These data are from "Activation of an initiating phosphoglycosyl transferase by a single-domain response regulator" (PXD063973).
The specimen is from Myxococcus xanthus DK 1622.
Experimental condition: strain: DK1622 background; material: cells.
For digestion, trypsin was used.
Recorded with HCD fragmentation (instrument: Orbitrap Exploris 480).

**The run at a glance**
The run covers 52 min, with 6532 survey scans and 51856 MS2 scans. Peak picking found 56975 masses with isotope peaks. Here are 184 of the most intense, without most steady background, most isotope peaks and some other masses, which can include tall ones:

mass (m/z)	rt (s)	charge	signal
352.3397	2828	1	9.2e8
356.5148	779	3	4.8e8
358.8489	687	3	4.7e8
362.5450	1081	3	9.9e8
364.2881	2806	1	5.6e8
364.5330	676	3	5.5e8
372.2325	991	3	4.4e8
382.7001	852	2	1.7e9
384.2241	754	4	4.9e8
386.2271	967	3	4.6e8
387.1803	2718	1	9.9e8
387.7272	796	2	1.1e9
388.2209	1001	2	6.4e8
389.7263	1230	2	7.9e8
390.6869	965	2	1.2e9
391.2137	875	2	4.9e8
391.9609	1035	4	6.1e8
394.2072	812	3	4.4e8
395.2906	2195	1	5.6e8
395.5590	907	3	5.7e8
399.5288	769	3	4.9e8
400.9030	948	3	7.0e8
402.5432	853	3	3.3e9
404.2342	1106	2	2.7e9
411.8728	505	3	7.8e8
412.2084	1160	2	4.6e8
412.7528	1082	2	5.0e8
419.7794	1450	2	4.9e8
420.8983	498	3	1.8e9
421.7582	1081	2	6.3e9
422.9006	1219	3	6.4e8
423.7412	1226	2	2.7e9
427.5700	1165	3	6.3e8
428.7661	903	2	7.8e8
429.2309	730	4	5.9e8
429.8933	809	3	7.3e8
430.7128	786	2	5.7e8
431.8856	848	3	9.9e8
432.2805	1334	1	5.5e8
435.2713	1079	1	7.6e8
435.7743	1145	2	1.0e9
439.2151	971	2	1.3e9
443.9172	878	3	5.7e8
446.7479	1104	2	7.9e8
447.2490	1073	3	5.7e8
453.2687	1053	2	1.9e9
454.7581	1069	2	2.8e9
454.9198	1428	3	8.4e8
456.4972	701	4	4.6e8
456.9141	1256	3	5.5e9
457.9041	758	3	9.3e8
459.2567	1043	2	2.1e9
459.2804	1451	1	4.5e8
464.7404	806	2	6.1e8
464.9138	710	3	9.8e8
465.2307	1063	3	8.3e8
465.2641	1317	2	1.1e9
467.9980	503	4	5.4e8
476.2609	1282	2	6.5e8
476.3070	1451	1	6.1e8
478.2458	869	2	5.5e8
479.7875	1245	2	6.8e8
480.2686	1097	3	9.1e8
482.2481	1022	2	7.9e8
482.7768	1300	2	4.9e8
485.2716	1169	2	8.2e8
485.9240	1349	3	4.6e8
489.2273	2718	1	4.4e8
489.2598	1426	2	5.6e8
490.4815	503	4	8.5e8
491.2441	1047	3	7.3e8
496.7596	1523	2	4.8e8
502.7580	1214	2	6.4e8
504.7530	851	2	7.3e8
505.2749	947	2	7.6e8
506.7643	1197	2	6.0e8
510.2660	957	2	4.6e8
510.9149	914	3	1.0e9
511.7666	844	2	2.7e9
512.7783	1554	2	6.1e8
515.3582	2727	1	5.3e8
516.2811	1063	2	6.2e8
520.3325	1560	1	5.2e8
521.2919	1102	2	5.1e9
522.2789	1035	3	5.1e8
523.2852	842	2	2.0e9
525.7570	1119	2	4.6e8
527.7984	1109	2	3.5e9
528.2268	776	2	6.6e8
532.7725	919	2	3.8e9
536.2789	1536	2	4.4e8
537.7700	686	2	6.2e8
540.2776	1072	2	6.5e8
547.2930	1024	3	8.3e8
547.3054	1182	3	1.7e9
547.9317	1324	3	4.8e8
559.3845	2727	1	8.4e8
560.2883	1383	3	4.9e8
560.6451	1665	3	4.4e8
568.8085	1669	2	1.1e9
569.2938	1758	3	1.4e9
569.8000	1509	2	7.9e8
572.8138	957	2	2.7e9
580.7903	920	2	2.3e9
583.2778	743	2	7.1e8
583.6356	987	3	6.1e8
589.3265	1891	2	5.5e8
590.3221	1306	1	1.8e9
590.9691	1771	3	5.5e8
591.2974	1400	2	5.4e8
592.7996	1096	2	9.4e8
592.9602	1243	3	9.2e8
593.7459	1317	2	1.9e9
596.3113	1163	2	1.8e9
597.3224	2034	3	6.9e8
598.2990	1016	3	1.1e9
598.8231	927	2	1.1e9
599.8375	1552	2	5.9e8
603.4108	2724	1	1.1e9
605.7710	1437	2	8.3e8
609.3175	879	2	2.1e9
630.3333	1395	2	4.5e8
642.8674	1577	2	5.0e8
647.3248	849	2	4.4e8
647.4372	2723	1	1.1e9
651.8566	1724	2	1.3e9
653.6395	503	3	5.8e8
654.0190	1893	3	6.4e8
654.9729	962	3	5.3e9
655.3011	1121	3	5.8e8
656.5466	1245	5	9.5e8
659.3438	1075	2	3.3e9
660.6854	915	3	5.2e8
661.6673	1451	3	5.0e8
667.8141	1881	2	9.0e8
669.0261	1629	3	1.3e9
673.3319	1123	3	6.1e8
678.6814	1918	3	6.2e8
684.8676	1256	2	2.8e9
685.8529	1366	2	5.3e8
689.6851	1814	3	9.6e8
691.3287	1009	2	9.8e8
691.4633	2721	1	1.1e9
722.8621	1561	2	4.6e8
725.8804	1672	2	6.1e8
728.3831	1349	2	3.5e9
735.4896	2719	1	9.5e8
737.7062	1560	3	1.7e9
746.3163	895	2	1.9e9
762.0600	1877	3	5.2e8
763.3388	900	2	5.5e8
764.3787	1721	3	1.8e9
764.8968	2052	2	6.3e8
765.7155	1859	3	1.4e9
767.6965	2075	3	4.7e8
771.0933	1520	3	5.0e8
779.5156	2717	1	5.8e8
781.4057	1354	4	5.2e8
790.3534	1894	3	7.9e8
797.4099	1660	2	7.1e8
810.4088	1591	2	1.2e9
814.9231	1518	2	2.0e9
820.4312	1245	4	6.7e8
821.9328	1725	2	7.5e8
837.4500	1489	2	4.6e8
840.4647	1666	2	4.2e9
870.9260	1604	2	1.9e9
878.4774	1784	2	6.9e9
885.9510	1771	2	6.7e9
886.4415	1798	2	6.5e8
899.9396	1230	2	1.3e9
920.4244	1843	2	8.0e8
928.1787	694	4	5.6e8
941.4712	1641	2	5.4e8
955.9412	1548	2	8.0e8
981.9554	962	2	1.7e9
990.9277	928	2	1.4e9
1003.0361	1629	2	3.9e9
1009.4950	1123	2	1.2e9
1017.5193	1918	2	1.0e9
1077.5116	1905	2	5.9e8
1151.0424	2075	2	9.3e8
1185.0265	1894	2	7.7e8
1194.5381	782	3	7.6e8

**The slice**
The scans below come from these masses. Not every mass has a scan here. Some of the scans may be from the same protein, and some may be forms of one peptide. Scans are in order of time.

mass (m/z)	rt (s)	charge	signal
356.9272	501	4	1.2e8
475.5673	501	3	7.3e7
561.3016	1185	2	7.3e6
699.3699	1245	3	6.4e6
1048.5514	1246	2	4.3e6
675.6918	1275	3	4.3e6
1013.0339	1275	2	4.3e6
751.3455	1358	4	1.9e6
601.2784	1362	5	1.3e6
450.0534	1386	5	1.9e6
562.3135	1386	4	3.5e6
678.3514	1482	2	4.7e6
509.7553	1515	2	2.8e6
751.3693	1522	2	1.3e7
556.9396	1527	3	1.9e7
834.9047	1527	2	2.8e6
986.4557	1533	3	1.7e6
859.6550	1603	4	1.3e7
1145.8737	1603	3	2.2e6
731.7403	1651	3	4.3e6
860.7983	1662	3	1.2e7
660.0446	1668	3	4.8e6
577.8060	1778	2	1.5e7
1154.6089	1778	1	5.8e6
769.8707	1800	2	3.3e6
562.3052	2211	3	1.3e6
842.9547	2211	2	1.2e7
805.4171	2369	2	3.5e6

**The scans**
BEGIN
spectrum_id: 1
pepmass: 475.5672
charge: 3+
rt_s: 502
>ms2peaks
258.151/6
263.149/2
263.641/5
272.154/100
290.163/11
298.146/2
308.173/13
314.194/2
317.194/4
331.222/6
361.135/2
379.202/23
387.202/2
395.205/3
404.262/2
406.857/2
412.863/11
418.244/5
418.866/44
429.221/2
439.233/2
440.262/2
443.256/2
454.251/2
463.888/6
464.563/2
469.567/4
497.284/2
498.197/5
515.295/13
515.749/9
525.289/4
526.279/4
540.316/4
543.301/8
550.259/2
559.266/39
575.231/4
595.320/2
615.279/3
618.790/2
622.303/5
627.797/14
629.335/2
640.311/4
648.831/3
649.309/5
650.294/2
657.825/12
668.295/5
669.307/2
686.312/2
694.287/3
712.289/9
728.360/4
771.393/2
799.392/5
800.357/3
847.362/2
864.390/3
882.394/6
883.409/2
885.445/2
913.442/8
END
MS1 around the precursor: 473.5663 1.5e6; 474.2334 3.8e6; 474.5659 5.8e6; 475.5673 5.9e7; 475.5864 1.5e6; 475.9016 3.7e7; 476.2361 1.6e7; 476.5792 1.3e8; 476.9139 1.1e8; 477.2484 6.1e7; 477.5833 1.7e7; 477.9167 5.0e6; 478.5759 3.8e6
Putative peptide: GLHSTGDVDPDRR (prob. 99%)
From: Phosphoenolpyruvate carboxykinase [GTP] (pckG, Q1DCV2)
Annotated peaks: 263.15 (y4-H2O^2); 263.64 (y4-NH3^2); 272.15 (y4^2); 290.16 (b3-H2O); 308.17 (b3); 314.19 (y2-NH3); 331.22 (y2); 361.14 (int STGD); 379.20 (y6^2); 395.21 (b4); 418.87 (y11^3); 429.22 (y3-NH3); 439.23 (int LHST); 469.57 (prec-H2O^3); 515.75 (y9^2); 525.29 (y4-H2O); 526.28 (y4-NH3); 543.30 (y4); 550.26 (y10-H2O^2); 559.27 (y10^2); 618.79 (y11-H2O^2); 627.80 (y11^2); 640.31 (y5-H2O); 650.29 (b7-H2O); 668.30 (b7); 864.39 (b9-H2O); 882.39 (b9)

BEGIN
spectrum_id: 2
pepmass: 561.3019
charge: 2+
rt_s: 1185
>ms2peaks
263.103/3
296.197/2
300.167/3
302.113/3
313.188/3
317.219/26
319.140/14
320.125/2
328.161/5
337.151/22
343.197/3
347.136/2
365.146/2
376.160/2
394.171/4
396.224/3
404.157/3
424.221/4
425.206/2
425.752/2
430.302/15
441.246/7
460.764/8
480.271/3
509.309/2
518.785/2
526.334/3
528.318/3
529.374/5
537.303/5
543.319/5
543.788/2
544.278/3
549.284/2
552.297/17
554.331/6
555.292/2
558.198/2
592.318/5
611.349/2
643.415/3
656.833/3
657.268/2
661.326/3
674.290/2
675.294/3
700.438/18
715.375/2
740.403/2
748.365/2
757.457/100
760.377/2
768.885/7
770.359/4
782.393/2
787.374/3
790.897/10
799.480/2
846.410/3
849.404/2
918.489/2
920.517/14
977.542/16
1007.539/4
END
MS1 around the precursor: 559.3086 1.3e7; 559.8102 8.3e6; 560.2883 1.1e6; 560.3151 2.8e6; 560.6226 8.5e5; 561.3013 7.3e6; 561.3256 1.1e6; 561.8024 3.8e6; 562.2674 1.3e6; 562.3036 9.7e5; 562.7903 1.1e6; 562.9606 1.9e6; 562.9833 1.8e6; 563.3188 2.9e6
Putative peptide: GSGYGGNVLLGK (prob. 99%)
From: Phosphoenolpyruvate carboxykinase [GTP] (pckG, Q1DCV2)
Annotated peaks: 317.22 (y3); 328.16 (int GGNV); 337.15 (a4); 347.14 (b4-H2O); 365.15 (b4); 404.16 (b5-H2O); 430.30 (y4); 460.76 (y9^2); 529.37 (y5); 552.30 (prec-H2O^2); 643.42 (y6); 674.29 (b8-H2O); 700.44 (y7); 757.46 (y8); 787.37 (b9-H2O); 920.52 (y9); 977.54 (y10)

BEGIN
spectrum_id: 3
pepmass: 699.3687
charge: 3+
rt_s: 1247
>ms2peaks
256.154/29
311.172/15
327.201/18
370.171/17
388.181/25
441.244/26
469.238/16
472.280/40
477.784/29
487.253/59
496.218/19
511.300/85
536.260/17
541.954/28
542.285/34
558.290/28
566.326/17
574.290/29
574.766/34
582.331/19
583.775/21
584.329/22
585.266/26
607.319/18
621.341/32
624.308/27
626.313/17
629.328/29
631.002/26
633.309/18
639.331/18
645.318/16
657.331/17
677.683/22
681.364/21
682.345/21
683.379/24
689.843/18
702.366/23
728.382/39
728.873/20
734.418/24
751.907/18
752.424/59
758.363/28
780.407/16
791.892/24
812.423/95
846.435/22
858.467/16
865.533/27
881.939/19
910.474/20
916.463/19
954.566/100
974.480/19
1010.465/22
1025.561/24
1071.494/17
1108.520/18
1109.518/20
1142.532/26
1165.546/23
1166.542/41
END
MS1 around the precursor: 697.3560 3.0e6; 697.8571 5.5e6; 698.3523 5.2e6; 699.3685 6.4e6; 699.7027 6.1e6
Putative peptide: ASTQVAAEGQQAPTKNPTLLA (prob. 90%)
From: Phosphoenolpyruvate carboxykinase [GTP] (pckG, Q1DCV2)
Annotated peaks: 327.20 (int PTK); 370.17 (b4-H2O); 388.18 (b4); 441.24 (int PTKN); 469.24 (b5-H2O); 477.78 (y9^2); 487.25 (b5); 558.29 (b6); 629.33 (b7); 758.36 (b8); 791.89 (b16^2); 881.94 (b18-H2O^2); 910.47 (y18-NH3^2); 954.57 (y9); 1071.49 (b11); 1142.53 (b12)

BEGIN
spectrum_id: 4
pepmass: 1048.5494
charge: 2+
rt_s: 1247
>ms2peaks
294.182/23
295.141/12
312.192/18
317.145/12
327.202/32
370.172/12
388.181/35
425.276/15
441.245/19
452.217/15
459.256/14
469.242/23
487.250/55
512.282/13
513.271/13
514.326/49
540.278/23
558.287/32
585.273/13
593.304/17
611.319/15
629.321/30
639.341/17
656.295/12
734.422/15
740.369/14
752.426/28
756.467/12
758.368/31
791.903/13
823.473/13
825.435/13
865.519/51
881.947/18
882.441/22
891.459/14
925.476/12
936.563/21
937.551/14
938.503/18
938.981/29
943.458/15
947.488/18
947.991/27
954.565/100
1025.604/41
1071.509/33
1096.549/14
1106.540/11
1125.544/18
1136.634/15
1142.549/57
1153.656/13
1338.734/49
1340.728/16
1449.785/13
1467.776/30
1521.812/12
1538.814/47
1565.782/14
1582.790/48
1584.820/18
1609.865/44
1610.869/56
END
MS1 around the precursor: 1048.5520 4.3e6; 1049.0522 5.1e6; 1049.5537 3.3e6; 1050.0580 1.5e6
The same neutral mass as scan 3, at another charge and at about the same time. Recurring here: scan 3's b5, b6, b7, b8, b11, b12, b16^2 and y9.
Putative peptide: ASTQVAAEGQQAPTKNPTLLA (prob. 99%)
From: Phosphoenolpyruvate carboxykinase [GTP] (pckG, Q1DCV2)
Annotated peaks: 294.18 (int PTL-H2O); 312.19 (int PTL); 317.15 (int STQ); 327.20 (int PTK); 370.17 (b4-H2O); 388.18 (b4); 425.28 (int PTLL); 441.25 (int PTKN); 459.26 (a5); 469.24 (b5-H2O); 487.25 (b5); 514.33 (y5); 540.28 (b6-H2O); 558.29 (b6); 611.32 (b7-H2O); 629.32 (b7); 740.37 (b8-H2O); 756.47 (y7); 758.37 (b8); 791.90 (b16^2); 881.95 (b18-H2O^2); 882.44 (b18-NH3^2); 936.56 (y9-H2O); 937.55 (y9-NH3); 938.98 (b19-NH3^2); 943.46 (b10); 947.49 (b19^2); 947.99 (b19^2 iso1); 954.57 (y9); 1025.60 (y10); 1071.51 (b11); 1136.63 (y11-NH3); 1142.55 (b12); 1153.66 (y11); 1338.73 (y13); 1449.79 (y14-H2O); 1467.78 (y14); 1521.81 (y15-NH3); 1538.81 (y15); 1565.78 (b16-NH3); 1582.79 (b16); 1609.87 (y16); 1610.87 (y16 iso1)

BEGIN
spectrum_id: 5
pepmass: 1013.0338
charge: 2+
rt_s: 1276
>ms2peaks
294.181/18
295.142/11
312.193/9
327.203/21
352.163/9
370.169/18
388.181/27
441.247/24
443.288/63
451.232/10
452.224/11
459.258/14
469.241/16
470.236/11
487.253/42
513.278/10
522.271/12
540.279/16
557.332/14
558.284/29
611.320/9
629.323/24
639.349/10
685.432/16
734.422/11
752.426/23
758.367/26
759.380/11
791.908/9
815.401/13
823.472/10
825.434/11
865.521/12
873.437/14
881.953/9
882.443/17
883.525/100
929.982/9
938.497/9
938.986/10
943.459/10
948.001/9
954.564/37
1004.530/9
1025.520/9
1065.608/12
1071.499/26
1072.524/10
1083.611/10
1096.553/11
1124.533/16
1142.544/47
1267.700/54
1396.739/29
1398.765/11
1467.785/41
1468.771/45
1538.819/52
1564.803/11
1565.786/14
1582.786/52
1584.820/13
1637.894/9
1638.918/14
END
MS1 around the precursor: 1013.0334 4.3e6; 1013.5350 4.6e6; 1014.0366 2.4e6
Against scan 4, the neutral mass is about 71.03 Da lighter. The peaks in common include that scan's b6, b7, b8, b10, b11, b12, b16 and b16^2. Moved by the same mass: scan 4's y5 to 443.29 (y4 here), y7 to 685.43 (y6 here), y9 to 883.53 (y8 here), y10 to 954.56 (y9 here), y13 to 1267.70 (y12 here).
Putative peptide: ASTQVAAEGQQAPTKNPTLL (prob. 99%)
From: Phosphoenolpyruvate carboxykinase [GTP] (pckG, Q1DCV2)
Annotated peaks: 294.18 (int PTL-H2O); 312.19 (int PTL); 327.20 (int PTK); 370.17 (b4-H2O); 388.18 (b4); 441.25 (int PTKN); 443.29 (y4); 459.26 (a5); 469.24 (b5-H2O); 487.25 (b5); 540.28 (b6-H2O); 557.33 (y5); 558.28 (b6); 611.32 (b7-H2O); 629.32 (b7); 639.35 (int PTKNPT); 685.43 (y6); 758.37 (b8); 791.91 (b16^2); 815.40 (b9); 865.52 (y8-H2O); 881.95 (b18-H2O^2); 882.44 (b18-NH3^2); 883.53 (y8); 938.50 (b19-H2O^2); 938.99 (b19-NH3^2); 943.46 (b10); 954.56 (y9); 1004.53 (prec-NH3^2); 1065.61 (y10-NH3); 1071.50 (b11); 1124.53 (b12-H2O); 1142.54 (b12); 1267.70 (y12); 1396.74 (y13); 1467.79 (y14); 1538.82 (y15); 1564.80 (b16-H2O); 1565.79 (b16-NH3); 1582.79 (b16); 1637.89 (y16)

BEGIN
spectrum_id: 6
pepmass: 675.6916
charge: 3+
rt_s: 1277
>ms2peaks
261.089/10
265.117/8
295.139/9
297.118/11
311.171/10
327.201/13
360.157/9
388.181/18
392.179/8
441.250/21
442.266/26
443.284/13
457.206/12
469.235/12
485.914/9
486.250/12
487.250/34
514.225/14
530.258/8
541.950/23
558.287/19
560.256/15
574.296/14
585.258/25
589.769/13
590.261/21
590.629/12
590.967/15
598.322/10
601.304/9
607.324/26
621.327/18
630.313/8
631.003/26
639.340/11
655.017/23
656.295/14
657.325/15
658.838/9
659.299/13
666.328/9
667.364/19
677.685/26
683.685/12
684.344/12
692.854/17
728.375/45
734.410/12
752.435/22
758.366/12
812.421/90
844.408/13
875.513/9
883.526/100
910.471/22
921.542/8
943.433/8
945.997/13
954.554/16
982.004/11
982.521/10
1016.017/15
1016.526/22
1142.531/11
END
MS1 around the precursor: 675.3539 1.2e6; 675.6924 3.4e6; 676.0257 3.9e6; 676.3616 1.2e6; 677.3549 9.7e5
Same neutral mass as scan 5, in a different charge state and at about the same time. Shared peaks include that scan's b4, b5, b6, b8, b12, y4, y8 and y9.
Putative peptide: ASTQVAAEGQQAPTKNPTLL (prob. 90%)
From: Phosphoenolpyruvate carboxykinase [GTP] (pckG, Q1DCV2)
Annotated peaks: 327.20 (int PTK); 388.18 (b4); 442.27 (y8^2); 443.28 (y4); 469.24 (b5-H2O); 487.25 (b5); 558.29 (b6); 639.34 (int PTKNPT); 758.37 (b8); 883.53 (y8); 943.43 (b10); 954.55 (y9); 1142.53 (b12)

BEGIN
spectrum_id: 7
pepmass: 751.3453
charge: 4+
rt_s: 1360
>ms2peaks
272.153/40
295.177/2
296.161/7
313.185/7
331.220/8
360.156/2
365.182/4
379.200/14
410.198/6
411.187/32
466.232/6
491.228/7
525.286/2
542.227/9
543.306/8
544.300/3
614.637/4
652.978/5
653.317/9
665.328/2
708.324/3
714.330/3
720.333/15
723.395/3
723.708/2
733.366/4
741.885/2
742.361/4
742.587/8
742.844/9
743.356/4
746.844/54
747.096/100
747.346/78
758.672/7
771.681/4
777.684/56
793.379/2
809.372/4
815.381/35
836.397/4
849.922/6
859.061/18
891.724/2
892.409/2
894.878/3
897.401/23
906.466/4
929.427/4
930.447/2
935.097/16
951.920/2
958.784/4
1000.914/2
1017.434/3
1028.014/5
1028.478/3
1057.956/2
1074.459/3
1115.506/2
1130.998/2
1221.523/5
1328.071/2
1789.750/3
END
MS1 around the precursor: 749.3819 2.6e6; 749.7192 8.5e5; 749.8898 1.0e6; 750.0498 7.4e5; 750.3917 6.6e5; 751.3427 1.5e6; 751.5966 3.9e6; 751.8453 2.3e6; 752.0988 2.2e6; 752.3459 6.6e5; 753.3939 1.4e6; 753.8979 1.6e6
Compared with scan 1, the neutral mass is about 1577.67 Da heavier. Shared peaks include that scan's y2, y4, y4^2 and y6^2.
Putative peptide: QALDMLGDSDDFNRGLHSTGDVDPDRR (prob. 99%)
From: Phosphoenolpyruvate carboxykinase [GTP] (pckG, Q1DCV2)
Annotated peaks: 272.15 (y4^2); 295.18 (b3-H2O); 296.16 (b3-NH3); 313.19 (b3); 331.22 (y2); 360.16 (int LDM); 379.20 (y6^2); 410.20 (b4-H2O); 411.19 (b4-NH3); 525.29 (y4-H2O); 542.23 (b5-NH3); 543.31 (y4); 614.64 (y16^3); 652.98 (y17^3); 653.32 (y17^3 iso1); 720.33 (y19^3); 746.84 (prec-H2O^4); 747.10 (prec-NH3^4); 747.35 (prec-NH3^4 iso1); 758.67 (y20^3); 777.68 (y21^3); 815.38 (y22^3); 859.06 (y23^3); 897.40 (y24^3); 929.43 (y8); 935.10 (y25^3); 958.78 (y26^3); 1028.48 (b19-H2O^2); 1221.52 (b23-H2O^2); 1328.07 (b25-NH3^2)

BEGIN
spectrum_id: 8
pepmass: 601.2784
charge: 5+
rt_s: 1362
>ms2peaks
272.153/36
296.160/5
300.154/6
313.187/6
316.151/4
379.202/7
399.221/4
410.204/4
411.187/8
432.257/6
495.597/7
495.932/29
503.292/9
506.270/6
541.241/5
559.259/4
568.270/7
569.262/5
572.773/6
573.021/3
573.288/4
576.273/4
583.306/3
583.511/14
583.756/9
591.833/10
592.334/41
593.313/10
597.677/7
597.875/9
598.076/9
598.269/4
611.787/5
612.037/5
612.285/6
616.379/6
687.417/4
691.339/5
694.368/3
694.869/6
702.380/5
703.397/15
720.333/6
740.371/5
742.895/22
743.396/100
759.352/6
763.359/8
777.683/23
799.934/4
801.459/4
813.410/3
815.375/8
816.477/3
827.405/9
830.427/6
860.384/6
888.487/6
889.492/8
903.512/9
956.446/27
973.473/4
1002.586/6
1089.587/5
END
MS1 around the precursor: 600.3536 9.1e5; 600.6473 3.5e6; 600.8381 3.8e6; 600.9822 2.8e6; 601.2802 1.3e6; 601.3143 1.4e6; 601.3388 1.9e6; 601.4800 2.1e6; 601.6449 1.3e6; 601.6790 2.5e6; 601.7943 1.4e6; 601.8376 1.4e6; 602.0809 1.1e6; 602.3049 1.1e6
Same neutral mass as scan 7, at another charge and at about the same time. The peaks in common include scan 7's b3, y4^2, y6^2, y19^3, y21^3 and y22^3.
Putative peptide: QALDMLGDSDDFNRGLHSTGDVDPDRR (prob. 60%)
From: Phosphoenolpyruvate carboxykinase [GTP] (pckG, Q1DCV2), if the peptide is right
Annotated peaks: 272.15 (y4^2); 296.16 (b3-NH3); 300.15 (int ALD); 313.19 (b3); 379.20 (y6^2); 410.20 (b4-H2O); 411.19 (b4-NH3); 541.24 (b5-H2O); 559.26 (b5); 597.68 (prec-H2O^5); 597.88 (prec-NH3^5); 598.08 (prec-NH3^5 iso1); 720.33 (y19^3); 740.37 (y6-NH3); 777.68 (y21^3); 815.38 (y22^3)

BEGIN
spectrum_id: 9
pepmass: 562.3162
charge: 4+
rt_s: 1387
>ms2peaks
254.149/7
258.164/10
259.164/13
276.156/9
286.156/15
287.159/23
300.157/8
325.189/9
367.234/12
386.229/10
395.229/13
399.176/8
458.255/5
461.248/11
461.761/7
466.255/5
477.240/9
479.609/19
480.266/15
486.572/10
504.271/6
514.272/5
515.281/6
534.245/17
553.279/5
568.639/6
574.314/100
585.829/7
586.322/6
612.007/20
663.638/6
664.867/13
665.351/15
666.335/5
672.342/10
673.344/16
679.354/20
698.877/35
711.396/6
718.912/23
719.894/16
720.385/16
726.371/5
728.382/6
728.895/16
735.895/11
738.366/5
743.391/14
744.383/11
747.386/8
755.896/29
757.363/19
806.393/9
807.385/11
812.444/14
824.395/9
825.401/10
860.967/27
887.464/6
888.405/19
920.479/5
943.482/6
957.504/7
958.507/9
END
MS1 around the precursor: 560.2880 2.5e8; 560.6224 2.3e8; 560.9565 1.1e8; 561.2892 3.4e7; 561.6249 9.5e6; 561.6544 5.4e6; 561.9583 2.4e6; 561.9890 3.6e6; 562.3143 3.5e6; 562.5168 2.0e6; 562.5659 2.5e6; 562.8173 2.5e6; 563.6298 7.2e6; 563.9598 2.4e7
Putative peptide: EGILIPLNPEKRPNSYLHR (prob. 90%)
From: Phosphoenolpyruvate carboxykinase [GTP] (pckG, Q1DCV2)
Annotated peaks: 286.16 (y4-NH3^2); 300.16 (b3); 325.19 (int PLN); 395.23 (b4-H2O); 466.26 (y11^3); 504.27 (y12^3); 574.31 (y14^3); 585.83 (y9^2); 612.01 (y15^3); 698.88 (y11^2); 747.39 (y12-NH3^2); 755.90 (y12^2); 812.44 (y13^2); 860.97 (y14^2)

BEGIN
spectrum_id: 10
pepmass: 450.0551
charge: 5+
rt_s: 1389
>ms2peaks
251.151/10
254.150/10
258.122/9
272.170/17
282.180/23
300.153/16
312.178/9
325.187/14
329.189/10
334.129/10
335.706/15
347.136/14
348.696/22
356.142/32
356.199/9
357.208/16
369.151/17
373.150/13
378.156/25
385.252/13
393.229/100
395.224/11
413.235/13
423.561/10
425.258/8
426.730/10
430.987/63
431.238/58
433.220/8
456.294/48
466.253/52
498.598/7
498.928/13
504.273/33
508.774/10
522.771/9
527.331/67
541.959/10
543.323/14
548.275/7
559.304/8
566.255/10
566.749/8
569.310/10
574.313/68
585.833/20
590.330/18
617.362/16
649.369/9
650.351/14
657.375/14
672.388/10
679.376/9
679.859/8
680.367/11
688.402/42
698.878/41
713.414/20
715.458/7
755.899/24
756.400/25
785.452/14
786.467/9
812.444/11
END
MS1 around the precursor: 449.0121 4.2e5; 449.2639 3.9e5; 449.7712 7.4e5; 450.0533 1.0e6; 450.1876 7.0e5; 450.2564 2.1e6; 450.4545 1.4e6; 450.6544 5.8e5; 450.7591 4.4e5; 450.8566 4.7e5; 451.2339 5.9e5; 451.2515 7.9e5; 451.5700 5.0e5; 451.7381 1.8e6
The same neutral mass as scan 9, in a different charge state and at about the same time. Shared peaks include scan 9's b3, y9^2, y11^2, y11^3, y12^2, y12^3, y13^2 and y14^3.
Putative peptide: EGILIPLNPEKRPNSYLHR (prob. 99%)
From: Phosphoenolpyruvate carboxykinase [GTP] (pckG, Q1DCV2)
Annotated peaks: 300.15 (b3); 312.18 (y2); 325.19 (int PLN); 395.22 (b4-H2O); 413.24 (b4); 425.26 (y3); 466.25 (y11^3); 504.27 (y12^3); 541.96 (y13^3); 574.31 (y14^3); 585.83 (y9^2); 650.35 (y10^2); 672.39 (b12-NH3^2); 679.38 (int PLNPEK); 698.88 (y11^2); 755.90 (y12^2); 756.40 (y12^2 iso1); 812.44 (y13^2)

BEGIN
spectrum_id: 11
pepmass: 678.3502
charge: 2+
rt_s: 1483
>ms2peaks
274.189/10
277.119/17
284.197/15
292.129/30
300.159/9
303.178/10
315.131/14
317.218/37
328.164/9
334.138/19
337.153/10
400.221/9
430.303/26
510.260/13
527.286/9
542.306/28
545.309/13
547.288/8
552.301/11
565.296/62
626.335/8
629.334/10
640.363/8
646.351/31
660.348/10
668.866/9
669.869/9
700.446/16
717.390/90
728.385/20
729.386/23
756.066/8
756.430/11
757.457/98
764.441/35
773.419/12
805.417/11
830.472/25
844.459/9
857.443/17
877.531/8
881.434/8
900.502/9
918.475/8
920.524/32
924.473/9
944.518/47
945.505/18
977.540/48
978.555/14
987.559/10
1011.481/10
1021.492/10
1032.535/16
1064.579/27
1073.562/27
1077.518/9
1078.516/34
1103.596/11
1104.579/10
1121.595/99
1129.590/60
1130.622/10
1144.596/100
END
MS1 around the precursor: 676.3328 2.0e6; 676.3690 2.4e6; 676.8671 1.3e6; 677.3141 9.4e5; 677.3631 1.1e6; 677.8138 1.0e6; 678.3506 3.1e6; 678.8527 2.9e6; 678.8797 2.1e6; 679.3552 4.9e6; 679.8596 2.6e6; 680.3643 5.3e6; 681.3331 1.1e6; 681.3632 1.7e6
Against scan 2, this peptide measures about 234.10 Da heavier. The peaks in common include scan 2's y3, y4, y7, y8, y9 and y10.
Putative peptide: SFGSGYGGNVLLGK (prob. 99%)
From: Phosphoenolpyruvate carboxykinase [GTP] (pckG, Q1DCV2)
Annotated peaks: 284.20 (int LLG); 292.13 (b3); 317.22 (y3); 328.16 (int GGNV); 430.30 (y4); 552.30 (y12-H2O^2); 700.45 (y7); 757.46 (y8); 920.52 (y9); 977.54 (y10); 1064.58 (y11); 1103.60 (y12-H2O); 1104.58 (y12-NH3); 1121.60 (y12)

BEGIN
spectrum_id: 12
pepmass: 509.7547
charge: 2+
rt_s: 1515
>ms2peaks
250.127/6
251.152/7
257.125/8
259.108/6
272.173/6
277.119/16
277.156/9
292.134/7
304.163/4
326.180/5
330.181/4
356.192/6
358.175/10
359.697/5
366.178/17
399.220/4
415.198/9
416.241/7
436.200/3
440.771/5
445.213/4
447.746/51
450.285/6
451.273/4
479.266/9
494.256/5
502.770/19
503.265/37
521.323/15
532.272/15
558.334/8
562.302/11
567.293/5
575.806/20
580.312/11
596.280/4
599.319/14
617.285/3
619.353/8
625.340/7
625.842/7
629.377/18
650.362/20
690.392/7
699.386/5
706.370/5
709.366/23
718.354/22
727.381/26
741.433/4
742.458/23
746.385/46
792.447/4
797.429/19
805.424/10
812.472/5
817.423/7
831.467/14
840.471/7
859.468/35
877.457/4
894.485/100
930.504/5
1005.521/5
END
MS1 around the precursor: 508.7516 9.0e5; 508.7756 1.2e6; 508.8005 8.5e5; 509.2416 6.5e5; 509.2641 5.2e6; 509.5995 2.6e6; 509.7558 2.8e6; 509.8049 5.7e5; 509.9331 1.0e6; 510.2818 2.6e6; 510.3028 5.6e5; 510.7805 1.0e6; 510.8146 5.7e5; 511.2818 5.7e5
Putative peptide: VEHLTFIC(cam) (prob. 70%)
From: Phosphoenolpyruvate carboxykinase [GTP] (pckG, Q1DCV2), if the peptide is right
Annotated peaks: 292.13 (y2); 366.18 (b3); 479.27 (b4); 562.30 (b5-H2O); 580.31 (b5); 699.39 (a6); 709.37 (b6-H2O); 727.38 (b6); 812.47 (a7); 840.47 (b7)

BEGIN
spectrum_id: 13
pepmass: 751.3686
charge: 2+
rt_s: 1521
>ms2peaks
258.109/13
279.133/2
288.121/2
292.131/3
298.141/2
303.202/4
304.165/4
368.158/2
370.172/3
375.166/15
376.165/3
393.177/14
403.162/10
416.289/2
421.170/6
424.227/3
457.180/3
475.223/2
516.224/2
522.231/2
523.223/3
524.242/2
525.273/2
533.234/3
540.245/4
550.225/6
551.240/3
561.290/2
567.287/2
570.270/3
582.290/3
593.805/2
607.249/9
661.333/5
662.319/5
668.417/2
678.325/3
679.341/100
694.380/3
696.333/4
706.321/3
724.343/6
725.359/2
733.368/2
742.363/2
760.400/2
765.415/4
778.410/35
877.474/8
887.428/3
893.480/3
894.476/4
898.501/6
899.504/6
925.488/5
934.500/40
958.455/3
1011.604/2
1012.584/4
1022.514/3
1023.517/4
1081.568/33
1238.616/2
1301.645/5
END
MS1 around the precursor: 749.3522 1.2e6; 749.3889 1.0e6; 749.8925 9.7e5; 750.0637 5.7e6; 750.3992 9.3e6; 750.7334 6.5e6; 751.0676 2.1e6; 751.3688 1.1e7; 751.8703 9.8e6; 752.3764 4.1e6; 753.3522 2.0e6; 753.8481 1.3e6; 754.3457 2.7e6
Putative peptide: EAGYFGVVPGTNYK (prob. 99%)
From: Phosphoenolpyruvate carboxykinase [GTP] (pckG, Q1DCV2)
Annotated peaks: 258.11 (b3); 292.13 (int AGY); 304.17 (int FGV); 368.16 (int GYF); 370.17 (int PGTN); 393.18 (a4); 403.16 (b4-H2O); 421.17 (b4); 424.23 (y3); 525.27 (y4); 533.23 (int PGTNY); 550.23 (b5-H2O); 582.29 (y5); 607.25 (b6-H2O); 661.33 (y6-H2O); 662.32 (y6-NH3); 678.33 (y13-NH3^2); 679.34 (y6); 696.33 (a7); 706.32 (b7-H2O); 724.34 (b7); 742.36 (prec-H2O^2); 760.40 (y7-H2O); 778.41 (y7); 877.47 (y8); 934.50 (y9); 1081.57 (y10); 1301.65 (y12)

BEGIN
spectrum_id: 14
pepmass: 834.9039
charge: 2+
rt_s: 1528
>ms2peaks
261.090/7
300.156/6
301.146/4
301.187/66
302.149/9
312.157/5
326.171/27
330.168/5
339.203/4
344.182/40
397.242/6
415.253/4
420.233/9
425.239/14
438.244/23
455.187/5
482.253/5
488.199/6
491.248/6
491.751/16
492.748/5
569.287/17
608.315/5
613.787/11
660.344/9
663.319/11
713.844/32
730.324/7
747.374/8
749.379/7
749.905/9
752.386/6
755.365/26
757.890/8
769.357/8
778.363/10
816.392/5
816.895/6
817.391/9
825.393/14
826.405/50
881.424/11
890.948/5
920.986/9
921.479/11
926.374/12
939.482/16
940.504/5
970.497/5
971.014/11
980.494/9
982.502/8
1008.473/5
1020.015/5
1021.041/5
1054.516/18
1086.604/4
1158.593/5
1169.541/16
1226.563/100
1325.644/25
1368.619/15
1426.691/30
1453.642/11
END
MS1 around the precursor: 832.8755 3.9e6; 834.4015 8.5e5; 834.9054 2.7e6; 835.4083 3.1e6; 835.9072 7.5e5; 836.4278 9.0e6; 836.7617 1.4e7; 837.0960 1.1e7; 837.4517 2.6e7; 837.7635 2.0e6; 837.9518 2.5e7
Putative peptide: IETVGDDIAWMHPGK (prob. 99%)
From: Phosphoenolpyruvate carboxykinase [GTP] (pckG, Q1DCV2)
Annotated peaks: 300.16 (int DIA); 301.19 (y3); 312.16 (int ETV-H2O); 326.17 (b3-H2O); 330.17 (int ETV); 344.18 (b3); 420.23 (y4-H2O); 425.24 (b4-H2O); 438.24 (y4); 455.19 (int WMH); 569.29 (y5); 613.79 (y11^2); 663.32 (y12^2); 713.84 (y13^2); 730.32 (b7); 755.37 (y6); 769.36 (y14-H2O^2); 778.36 (y14^2); 825.39 (b8-H2O); 826.41 (y7); 939.48 (y8); 1054.52 (y9); 1169.54 (y10); 1226.56 (y11); 1325.64 (y12); 1368.62 (b12); 1426.69 (y13)

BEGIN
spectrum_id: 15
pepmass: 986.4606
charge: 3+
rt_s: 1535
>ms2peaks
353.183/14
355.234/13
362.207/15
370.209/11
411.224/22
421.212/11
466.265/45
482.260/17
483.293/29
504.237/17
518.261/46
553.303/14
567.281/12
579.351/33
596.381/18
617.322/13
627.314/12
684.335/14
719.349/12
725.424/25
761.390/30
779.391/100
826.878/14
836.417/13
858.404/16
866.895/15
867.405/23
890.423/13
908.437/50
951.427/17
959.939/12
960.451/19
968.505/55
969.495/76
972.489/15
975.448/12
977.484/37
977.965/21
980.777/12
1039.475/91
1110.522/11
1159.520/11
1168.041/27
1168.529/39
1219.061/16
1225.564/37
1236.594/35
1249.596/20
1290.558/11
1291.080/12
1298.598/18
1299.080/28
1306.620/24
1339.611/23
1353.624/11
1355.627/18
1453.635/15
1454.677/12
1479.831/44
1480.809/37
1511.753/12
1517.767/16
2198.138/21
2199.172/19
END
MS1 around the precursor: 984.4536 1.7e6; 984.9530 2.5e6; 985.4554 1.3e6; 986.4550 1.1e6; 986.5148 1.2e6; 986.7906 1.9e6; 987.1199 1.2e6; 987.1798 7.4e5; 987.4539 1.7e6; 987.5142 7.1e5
Putative peptide: TFIC(cam)TPNKTDAGPTNNWMEPEAAYTK (prob. 90%)
From: Phosphoenolpyruvate carboxykinase [GTP] (pckG, Q1DCV2)
Annotated peaks: 362.21 (b3); 411.22 (y3); 482.26 (y4); 504.24 (b4-H2O); 553.30 (y5); 627.31 (int PNKTDA); 761.39 (y7-H2O); 779.39 (y7); 858.40 (b16-NH3^2); 866.90 (b16^2); 890.42 (y8-H2O); 908.44 (y8); 951.43 (b17-NH3^2); 959.94 (b17^2); 980.78 (prec-NH3^3); 1039.48 (y9); 1110.52 (y20-H2O^2); 1159.52 (y21-NH3^2); 1168.04 (y21^2); 1225.56 (y10); 1249.60 (b11); 1298.60 (y23^2); 1306.62 (b12); 1339.61 (y11); 1453.64 (y12)

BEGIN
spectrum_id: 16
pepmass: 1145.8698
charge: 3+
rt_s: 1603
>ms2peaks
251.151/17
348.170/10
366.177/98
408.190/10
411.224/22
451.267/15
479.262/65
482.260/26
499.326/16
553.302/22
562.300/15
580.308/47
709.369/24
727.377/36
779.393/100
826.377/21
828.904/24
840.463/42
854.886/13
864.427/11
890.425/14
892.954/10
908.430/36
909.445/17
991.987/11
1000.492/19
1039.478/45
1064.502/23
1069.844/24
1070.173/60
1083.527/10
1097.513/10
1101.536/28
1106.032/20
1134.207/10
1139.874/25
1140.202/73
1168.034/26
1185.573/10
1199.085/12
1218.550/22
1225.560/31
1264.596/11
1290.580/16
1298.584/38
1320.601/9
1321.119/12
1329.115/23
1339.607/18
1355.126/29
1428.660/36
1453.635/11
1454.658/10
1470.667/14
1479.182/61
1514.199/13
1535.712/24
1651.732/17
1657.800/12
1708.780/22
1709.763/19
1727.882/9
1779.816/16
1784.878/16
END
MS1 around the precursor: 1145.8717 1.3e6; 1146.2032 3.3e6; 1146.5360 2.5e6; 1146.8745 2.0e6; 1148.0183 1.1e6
Against scan 15, this peptide measures about 478.23 Da heavier. Recurring here: scan 15's y7, y8, y9, y10, y11, y12, y21^2 and y23^2. Moved by the same mass, divided by the ion's charge: that scan's b12 to 1784.88 (b16 here), b16^2 to 1106.03 (b20^2 here).
Putative peptide: VEHLTFIC(cam)TPNKTDAGPTNNWMEPEAAYTK (prob. 99%)
From: Phosphoenolpyruvate carboxykinase [GTP] (pckG, Q1DCV2)
Annotated peaks: 251.15 (int HL); 348.17 (b3-H2O); 366.18 (b3); 411.22 (y3); 451.27 (a4); 479.26 (b4); 482.26 (y4); 553.30 (y5); 562.30 (b5-H2O); 580.31 (b5); 709.37 (b6-H2O); 727.38 (b6); 779.39 (y7); 826.38 (y14^2); 828.90 (b14^2); 840.46 (b7); 854.89 (y15^2); 864.43 (b15^2); 890.43 (y8-H2O); 908.43 (y8); 991.99 (b18^2); 1000.49 (b8); 1039.48 (y9); 1083.53 (b9-H2O); 1097.51 (b20-NH3^2); 1101.54 (b9); 1106.03 (b20^2); 1139.87 (prec-H2O^3); 1140.20 (prec-NH3^3); 1168.03 (y21^2); 1199.09 (b21^2); 1218.55 (y22^2); 1225.56 (y10); 1264.60 (b22^2); 1298.58 (y23^2); 1320.60 (b23-NH3^2); 1329.12 (b23^2); 1339.61 (y11); 1355.13 (y24^2); 1428.66 (y25^2); 1453.64 (y12); 1470.67 (y26-NH3^2); 1479.18 (y26^2); 1535.71 (y27^2); 1651.73 (y14); 1708.78 (y15); 1779.82 (y16); 1784.88 (b16)

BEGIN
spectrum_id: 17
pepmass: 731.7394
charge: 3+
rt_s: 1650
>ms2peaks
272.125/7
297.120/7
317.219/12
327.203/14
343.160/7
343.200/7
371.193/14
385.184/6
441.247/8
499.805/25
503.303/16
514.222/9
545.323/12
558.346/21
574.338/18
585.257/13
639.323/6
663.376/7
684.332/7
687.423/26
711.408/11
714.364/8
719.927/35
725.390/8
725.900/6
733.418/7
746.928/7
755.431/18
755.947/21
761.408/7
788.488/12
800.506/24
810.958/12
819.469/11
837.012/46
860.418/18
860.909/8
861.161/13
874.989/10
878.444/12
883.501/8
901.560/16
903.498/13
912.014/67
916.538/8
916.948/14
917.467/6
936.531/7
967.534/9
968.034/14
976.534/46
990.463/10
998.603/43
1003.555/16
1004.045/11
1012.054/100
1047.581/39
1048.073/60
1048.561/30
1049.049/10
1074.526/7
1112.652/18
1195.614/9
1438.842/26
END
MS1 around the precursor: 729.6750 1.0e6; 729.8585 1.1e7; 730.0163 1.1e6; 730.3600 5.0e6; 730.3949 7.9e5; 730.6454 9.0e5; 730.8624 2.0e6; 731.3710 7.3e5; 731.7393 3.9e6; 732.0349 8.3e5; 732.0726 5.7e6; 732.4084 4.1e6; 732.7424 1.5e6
Putative peptide: VAAEGQQAPTKNPTLLAWVAK (prob. 99%)
From: Phosphoenolpyruvate carboxykinase [GTP] (pckG, Q1DCV2)
Annotated peaks: 272.13 (int AAE); 317.22 (y3); 327.20 (int PTK); 343.20 (a4); 371.19 (b4); 385.18 (int GQQA); 441.25 (int PTKN); 499.81 (y9^2); 503.30 (y4); 574.34 (y5); 684.33 (b7); 687.42 (y6); 711.41 (y13-NH3^2); 719.93 (y13^2); 746.93 (y14-NH3^2); 755.43 (y14^2); 800.51 (y7); 810.96 (y15-NH3^2); 819.47 (y15^2); 874.99 (y16-NH3^2); 883.50 (y16^2); 901.56 (y8); 903.50 (y17-NH3^2); 912.01 (y17^2); 967.53 (y18-H2O^2); 968.03 (y18-NH3^2); 976.53 (y18^2); 998.60 (y9); 1003.56 (y19-NH3^2); 1012.05 (y19^2); 1047.58 (y20^2); 1112.65 (y10); 1195.61 (b12); 1438.84 (y13)

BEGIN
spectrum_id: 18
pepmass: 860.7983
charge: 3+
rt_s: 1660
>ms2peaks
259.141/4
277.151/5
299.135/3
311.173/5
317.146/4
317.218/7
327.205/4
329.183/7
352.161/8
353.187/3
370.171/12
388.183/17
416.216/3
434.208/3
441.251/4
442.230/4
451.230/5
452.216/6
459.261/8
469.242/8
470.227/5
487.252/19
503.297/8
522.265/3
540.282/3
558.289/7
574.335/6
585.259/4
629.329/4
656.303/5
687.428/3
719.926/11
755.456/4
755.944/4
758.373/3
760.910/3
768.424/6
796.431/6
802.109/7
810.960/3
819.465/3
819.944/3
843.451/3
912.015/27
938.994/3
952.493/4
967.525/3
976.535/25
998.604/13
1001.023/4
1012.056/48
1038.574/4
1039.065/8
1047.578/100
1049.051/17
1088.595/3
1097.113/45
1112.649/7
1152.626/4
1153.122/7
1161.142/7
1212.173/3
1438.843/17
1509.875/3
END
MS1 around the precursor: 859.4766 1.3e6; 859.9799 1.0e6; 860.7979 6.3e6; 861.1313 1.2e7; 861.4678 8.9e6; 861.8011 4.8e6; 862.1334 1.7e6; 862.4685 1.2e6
Relative to scan 17, the neutral mass is about 387.18 Da heavier. The peaks in common include scan 17's y10, y13, y13^2, y15^2, y17^2, y18^2, y19^2 and y20^2. Shifted by that mass: that scan's b4 to 758.37 (b8 here).
Putative peptide: ASTQVAAEGQQAPTKNPTLLAWVAK (prob. 99%)
From: Phosphoenolpyruvate carboxykinase [GTP] (pckG, Q1DCV2)
Annotated peaks: 299.14 (int STQ-H2O); 311.17 (int TQV-H2O); 317.15 (int STQ); 317.22 (y3); 327.21 (int PTK); 329.18 (int TQV); 370.17 (b4-H2O); 388.18 (b4); 416.22 (int STQV); 469.24 (b5-H2O); 470.23 (b5-NH3); 487.25 (b5); 503.30 (y4); 540.28 (b6-H2O); 558.29 (b6); 574.34 (y5); 629.33 (b7); 687.43 (y6); 719.93 (y13^2); 755.46 (y14^2); 758.37 (b8); 810.96 (y15-NH3^2); 819.47 (y15^2); 912.02 (y17^2); 967.53 (y18-H2O^2); 976.54 (y18^2); 998.60 (y9); 1012.06 (y19^2); 1038.57 (y20-H2O^2); 1039.07 (y20-NH3^2); 1047.58 (y20^2); 1088.60 (y21-NH3^2); 1097.11 (y21^2); 1112.65 (y10); 1152.63 (y22-NH3^2); 1153.12 (y22-NH3^2 iso1); 1161.14 (y22^2); 1438.84 (y13); 1509.88 (y14)

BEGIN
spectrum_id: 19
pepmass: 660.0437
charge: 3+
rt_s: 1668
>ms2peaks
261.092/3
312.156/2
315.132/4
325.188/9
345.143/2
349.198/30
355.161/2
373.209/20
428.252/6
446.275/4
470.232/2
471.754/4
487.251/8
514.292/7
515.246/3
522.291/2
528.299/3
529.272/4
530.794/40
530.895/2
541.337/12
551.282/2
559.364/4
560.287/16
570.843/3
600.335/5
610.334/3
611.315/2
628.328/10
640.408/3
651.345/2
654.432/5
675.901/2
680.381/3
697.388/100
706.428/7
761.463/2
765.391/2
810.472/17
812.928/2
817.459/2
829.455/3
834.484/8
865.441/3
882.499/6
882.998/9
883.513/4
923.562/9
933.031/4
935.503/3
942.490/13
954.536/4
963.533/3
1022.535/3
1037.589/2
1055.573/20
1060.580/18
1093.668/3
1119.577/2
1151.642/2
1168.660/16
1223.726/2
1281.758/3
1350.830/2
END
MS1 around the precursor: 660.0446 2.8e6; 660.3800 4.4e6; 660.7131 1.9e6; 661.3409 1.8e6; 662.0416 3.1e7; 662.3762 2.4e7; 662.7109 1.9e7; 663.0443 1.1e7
Putative peptide: LTDQAVKEGILIPLNPEK (prob. 99%)
From: Phosphoenolpyruvate carboxykinase [GTP] (pckG, Q1DCV2)
Annotated peaks: 312.16 (b3-H2O); 315.13 (int DQA); 325.19 (int PLN); 345.14 (int TDQ); 349.20 (y6^2); 373.21 (y3); 428.25 (int AVKE); 470.23 (y4-NH3); 471.75 (b9^2); 487.25 (y4); 528.30 (b10^2); 551.28 (int PLNPE); 600.34 (y5); 628.33 (b6); 675.90 (y12^2); 697.39 (y6); 810.47 (y7); 882.50 (y16^2); 883.00 (y16^2 iso1); 923.56 (y8); 933.03 (y17^2); 942.49 (b9); 1055.57 (b10); 1093.67 (y10); 1151.64 (b11-NH3); 1168.66 (b11); 1281.76 (b12)

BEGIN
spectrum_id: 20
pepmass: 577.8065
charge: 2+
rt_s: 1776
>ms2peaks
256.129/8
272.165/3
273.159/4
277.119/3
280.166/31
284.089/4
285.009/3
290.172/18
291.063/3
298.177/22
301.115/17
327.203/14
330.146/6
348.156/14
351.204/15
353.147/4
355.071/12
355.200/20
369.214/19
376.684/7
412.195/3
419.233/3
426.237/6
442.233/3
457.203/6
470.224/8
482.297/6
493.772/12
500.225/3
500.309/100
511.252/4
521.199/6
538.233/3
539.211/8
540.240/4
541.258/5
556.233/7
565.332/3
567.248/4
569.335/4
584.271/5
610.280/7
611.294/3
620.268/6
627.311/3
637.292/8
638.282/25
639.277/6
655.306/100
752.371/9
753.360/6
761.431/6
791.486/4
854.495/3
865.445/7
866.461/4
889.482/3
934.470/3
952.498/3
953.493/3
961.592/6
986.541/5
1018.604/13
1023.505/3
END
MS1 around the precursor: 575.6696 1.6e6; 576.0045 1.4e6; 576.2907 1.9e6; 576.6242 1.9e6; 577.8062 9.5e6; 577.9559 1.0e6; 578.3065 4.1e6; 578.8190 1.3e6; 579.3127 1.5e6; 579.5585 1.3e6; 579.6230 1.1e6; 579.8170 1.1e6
Putative peptide: ANDPTGVPISAL (prob. 99%)
From: Phosphoenolpyruvate carboxykinase [GTP] (pckG, Q1DCV2)
Annotated peaks: 256.13 (int PTG); 272.17 (y3-H2O); 280.17 (int PIS-H2O); 284.09 (b3-NH3); 290.17 (y3); 298.18 (int PIS); 301.12 (b3); 355.20 (int PTGV); 369.21 (int PISA); 482.30 (y5-H2O); 500.31 (y5); 538.23 (b6-H2O); 539.21 (b6-NH3); 556.23 (b6); 565.33 (int PTGVPI); 627.31 (a7); 637.29 (b7-H2O); 638.28 (b7-NH3); 655.31 (b7); 752.37 (b8); 854.50 (y9); 865.45 (b9); 934.47 (b10-H2O); 1023.51 (b11)

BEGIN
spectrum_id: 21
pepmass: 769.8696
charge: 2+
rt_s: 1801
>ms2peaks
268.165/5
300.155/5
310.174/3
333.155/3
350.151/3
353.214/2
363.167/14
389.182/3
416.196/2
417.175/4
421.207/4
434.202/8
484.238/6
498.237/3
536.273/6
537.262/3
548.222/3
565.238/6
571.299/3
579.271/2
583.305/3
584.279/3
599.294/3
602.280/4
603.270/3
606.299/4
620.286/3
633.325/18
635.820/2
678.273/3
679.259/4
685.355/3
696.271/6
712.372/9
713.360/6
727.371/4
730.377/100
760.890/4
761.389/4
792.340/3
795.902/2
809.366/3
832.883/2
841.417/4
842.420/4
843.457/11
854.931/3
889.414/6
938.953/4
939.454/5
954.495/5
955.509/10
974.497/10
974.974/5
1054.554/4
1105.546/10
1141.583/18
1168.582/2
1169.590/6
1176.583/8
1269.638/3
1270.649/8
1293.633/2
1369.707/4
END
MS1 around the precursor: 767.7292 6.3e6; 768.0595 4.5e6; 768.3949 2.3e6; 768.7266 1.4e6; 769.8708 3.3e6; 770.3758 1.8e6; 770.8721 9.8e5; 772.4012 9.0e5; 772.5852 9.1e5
Putative peptide: TNFAMMIPPPEYK (prob. 99%)
From: Phosphoenolpyruvate carboxykinase [GTP] (pckG, Q1DCV2)
Annotated peaks: 310.17 (y2); 333.16 (int NFA); 350.15 (int FAM); 363.17 (b3); 416.20 (b4-H2O); 417.18 (b4-NH3); 421.21 (y3-H2O); 434.20 (b4); 536.27 (y4); 548.22 (b5-NH3); 565.24 (b5); 633.33 (y5); 678.27 (b6-H2O); 679.26 (b6-NH3); 696.27 (b6); 712.37 (y6-H2O); 713.36 (y6-NH3); 730.38 (y6); 792.34 (b7-NH3); 809.37 (b7); 843.46 (y7); 974.50 (y8); 1105.55 (y9); 1176.58 (y10)

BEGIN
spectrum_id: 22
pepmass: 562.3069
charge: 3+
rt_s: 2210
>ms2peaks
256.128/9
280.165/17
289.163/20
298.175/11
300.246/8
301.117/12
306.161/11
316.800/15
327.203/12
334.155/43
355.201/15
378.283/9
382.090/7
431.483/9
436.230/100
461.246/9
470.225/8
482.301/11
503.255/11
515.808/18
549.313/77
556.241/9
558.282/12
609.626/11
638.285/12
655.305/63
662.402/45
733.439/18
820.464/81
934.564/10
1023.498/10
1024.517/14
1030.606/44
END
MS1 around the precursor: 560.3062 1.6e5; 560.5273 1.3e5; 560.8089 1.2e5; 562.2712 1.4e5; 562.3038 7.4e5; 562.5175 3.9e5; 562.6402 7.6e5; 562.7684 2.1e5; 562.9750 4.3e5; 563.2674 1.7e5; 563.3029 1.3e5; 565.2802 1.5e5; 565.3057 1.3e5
Compared with scan 20, this peptide measures about 530.30 Da heavier. Shared peaks include scan 20's b3, b6, b7 and b11. Moved by the same mass: scan 20's y3 to 820.46 (y8 here), y5 to 1030.61 (y10 here).
Putative peptide: ANDPTGVPISALIFGGR (prob. 99%)
From: Phosphoenolpyruvate carboxykinase [GTP] (pckG, Q1DCV2)
Annotated peaks: 256.13 (int PTG); 280.17 (int PIS-H2O); 289.16 (y3); 298.18 (int PIS); 301.12 (b3); 355.20 (int PTGV); 436.23 (y4); 482.30 (int PISAL); 515.81 (y10^2); 549.31 (y5); 556.24 (b6); 638.29 (b7-NH3); 655.31 (b7); 662.40 (y6); 733.44 (y7); 820.46 (y8); 1023.50 (b11); 1030.61 (y10)

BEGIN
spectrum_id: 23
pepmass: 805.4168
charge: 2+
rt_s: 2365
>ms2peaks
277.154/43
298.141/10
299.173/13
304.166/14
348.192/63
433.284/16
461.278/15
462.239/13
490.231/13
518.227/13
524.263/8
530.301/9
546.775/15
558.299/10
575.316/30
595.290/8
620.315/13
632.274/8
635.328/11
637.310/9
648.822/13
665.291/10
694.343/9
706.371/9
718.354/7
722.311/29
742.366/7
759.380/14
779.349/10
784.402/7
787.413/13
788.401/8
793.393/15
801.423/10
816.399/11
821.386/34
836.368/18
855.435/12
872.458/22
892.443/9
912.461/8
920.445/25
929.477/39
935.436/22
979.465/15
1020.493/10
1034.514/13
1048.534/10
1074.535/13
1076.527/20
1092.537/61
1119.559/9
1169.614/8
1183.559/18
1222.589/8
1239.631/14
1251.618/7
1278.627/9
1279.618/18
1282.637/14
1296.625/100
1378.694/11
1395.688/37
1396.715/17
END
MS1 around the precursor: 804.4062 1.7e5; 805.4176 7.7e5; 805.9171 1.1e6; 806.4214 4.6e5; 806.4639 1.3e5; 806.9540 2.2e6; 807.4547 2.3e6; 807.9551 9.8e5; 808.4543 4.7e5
Putative peptide: LYAINPEAGYFGVVP (prob. 99%)
From: Phosphoenolpyruvate carboxykinase [GTP] (pckG, Q1DCV2)
Annotated peaks: 277.15 (b2); 298.14 (int PEA); 299.17 (int AIN); 304.17 (int FGV); 348.19 (b3); 433.28 (a4); 461.28 (b4); 462.24 (int YAIN); 518.23 (int PEAGY); 558.30 (b5-NH3); 575.32 (b5); 665.29 (int PEAGYF); 784.40 (b7-NH3); 801.42 (b7); 855.44 (b8-NH3); 872.46 (b8); 912.46 (b9-NH3); 920.45 (y9-H2O); 929.48 (b9); 1074.54 (b10-H2O); 1092.54 (b10); 1222.59 (b11-NH3); 1278.63 (b12-H2O); 1279.62 (b12-NH3); 1296.63 (b12); 1378.69 (b13-NH3); 1395.69 (b13)

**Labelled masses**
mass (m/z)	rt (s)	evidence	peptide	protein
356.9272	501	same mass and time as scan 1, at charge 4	GLHSTGDVDPDRR	pckG
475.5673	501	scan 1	GLHSTGDVDPDRR	pckG
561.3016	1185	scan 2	GSGYGGNVLLGK	pckG
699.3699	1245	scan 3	ASTQVAAEGQQAPTKNPTLLA	pckG
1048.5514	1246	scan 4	ASTQVAAEGQQAPTKNPTLLA	pckG
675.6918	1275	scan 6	ASTQVAAEGQQAPTKNPTLL	pckG
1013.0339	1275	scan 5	ASTQVAAEGQQAPTKNPTLL	pckG
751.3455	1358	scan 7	QALDMLGDSDDFNRGLHSTGDVDPDRR	pckG
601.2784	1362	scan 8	QALDMLGDSDDFNRGLHSTGDVDPDRR (uncertain)	pckG, if the peptide is right
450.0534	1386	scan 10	EGILIPLNPEKRPNSYLHR	pckG
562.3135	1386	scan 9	EGILIPLNPEKRPNSYLHR	pckG
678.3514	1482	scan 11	SFGSGYGGNVLLGK	pckG
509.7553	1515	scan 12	VEHLTFIC(cam) (uncertain)	pckG, if the peptide is right
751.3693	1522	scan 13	EAGYFGVVPGTNYK	pckG
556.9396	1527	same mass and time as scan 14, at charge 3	IETVGDDIAWMHPGK	pckG
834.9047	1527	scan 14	IETVGDDIAWMHPGK	pckG
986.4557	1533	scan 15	TFIC(cam)TPNKTDAGPTNNWMEPEAAYTK	pckG
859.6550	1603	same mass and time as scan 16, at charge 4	VEHLTFIC(cam)TPNKTDAGPTNNWMEPEAAYTK	pckG
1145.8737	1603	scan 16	VEHLTFIC(cam)TPNKTDAGPTNNWMEPEAAYTK	pckG
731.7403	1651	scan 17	VAAEGQQAPTKNPTLLAWVAK	pckG
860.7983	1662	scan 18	ASTQVAAEGQQAPTKNPTLLAWVAK	pckG
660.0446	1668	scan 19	LTDQAVKEGILIPLNPEK	pckG
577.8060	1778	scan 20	ANDPTGVPISAL	pckG
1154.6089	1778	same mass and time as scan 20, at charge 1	ANDPTGVPISAL	pckG
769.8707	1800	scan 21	TNFAMMIPPPEYK	pckG
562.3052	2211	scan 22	ANDPTGVPISALIFGGR	pckG
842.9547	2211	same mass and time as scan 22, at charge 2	ANDPTGVPISALIFGGR	pckG
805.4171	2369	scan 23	LYAINPEAGYFGVVP	pckG

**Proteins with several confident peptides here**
- Scans 1, 2, 3, 4, 5, 6, 7, 9, 10, 11, 13, 14, 15, 16, 17, 18, 19, 20, 21, 22 and 23: 18 peptides of Phosphoenolpyruvate carboxykinase [GTP] (pckG, Q1DCV2). These scans cover residues 2-26, 49-74, 83-112, 166-192, 205-218, 266-278, 282-296, 300-319 and 395-411 of its 597 residues. Scans 8 and 12 may belong here too.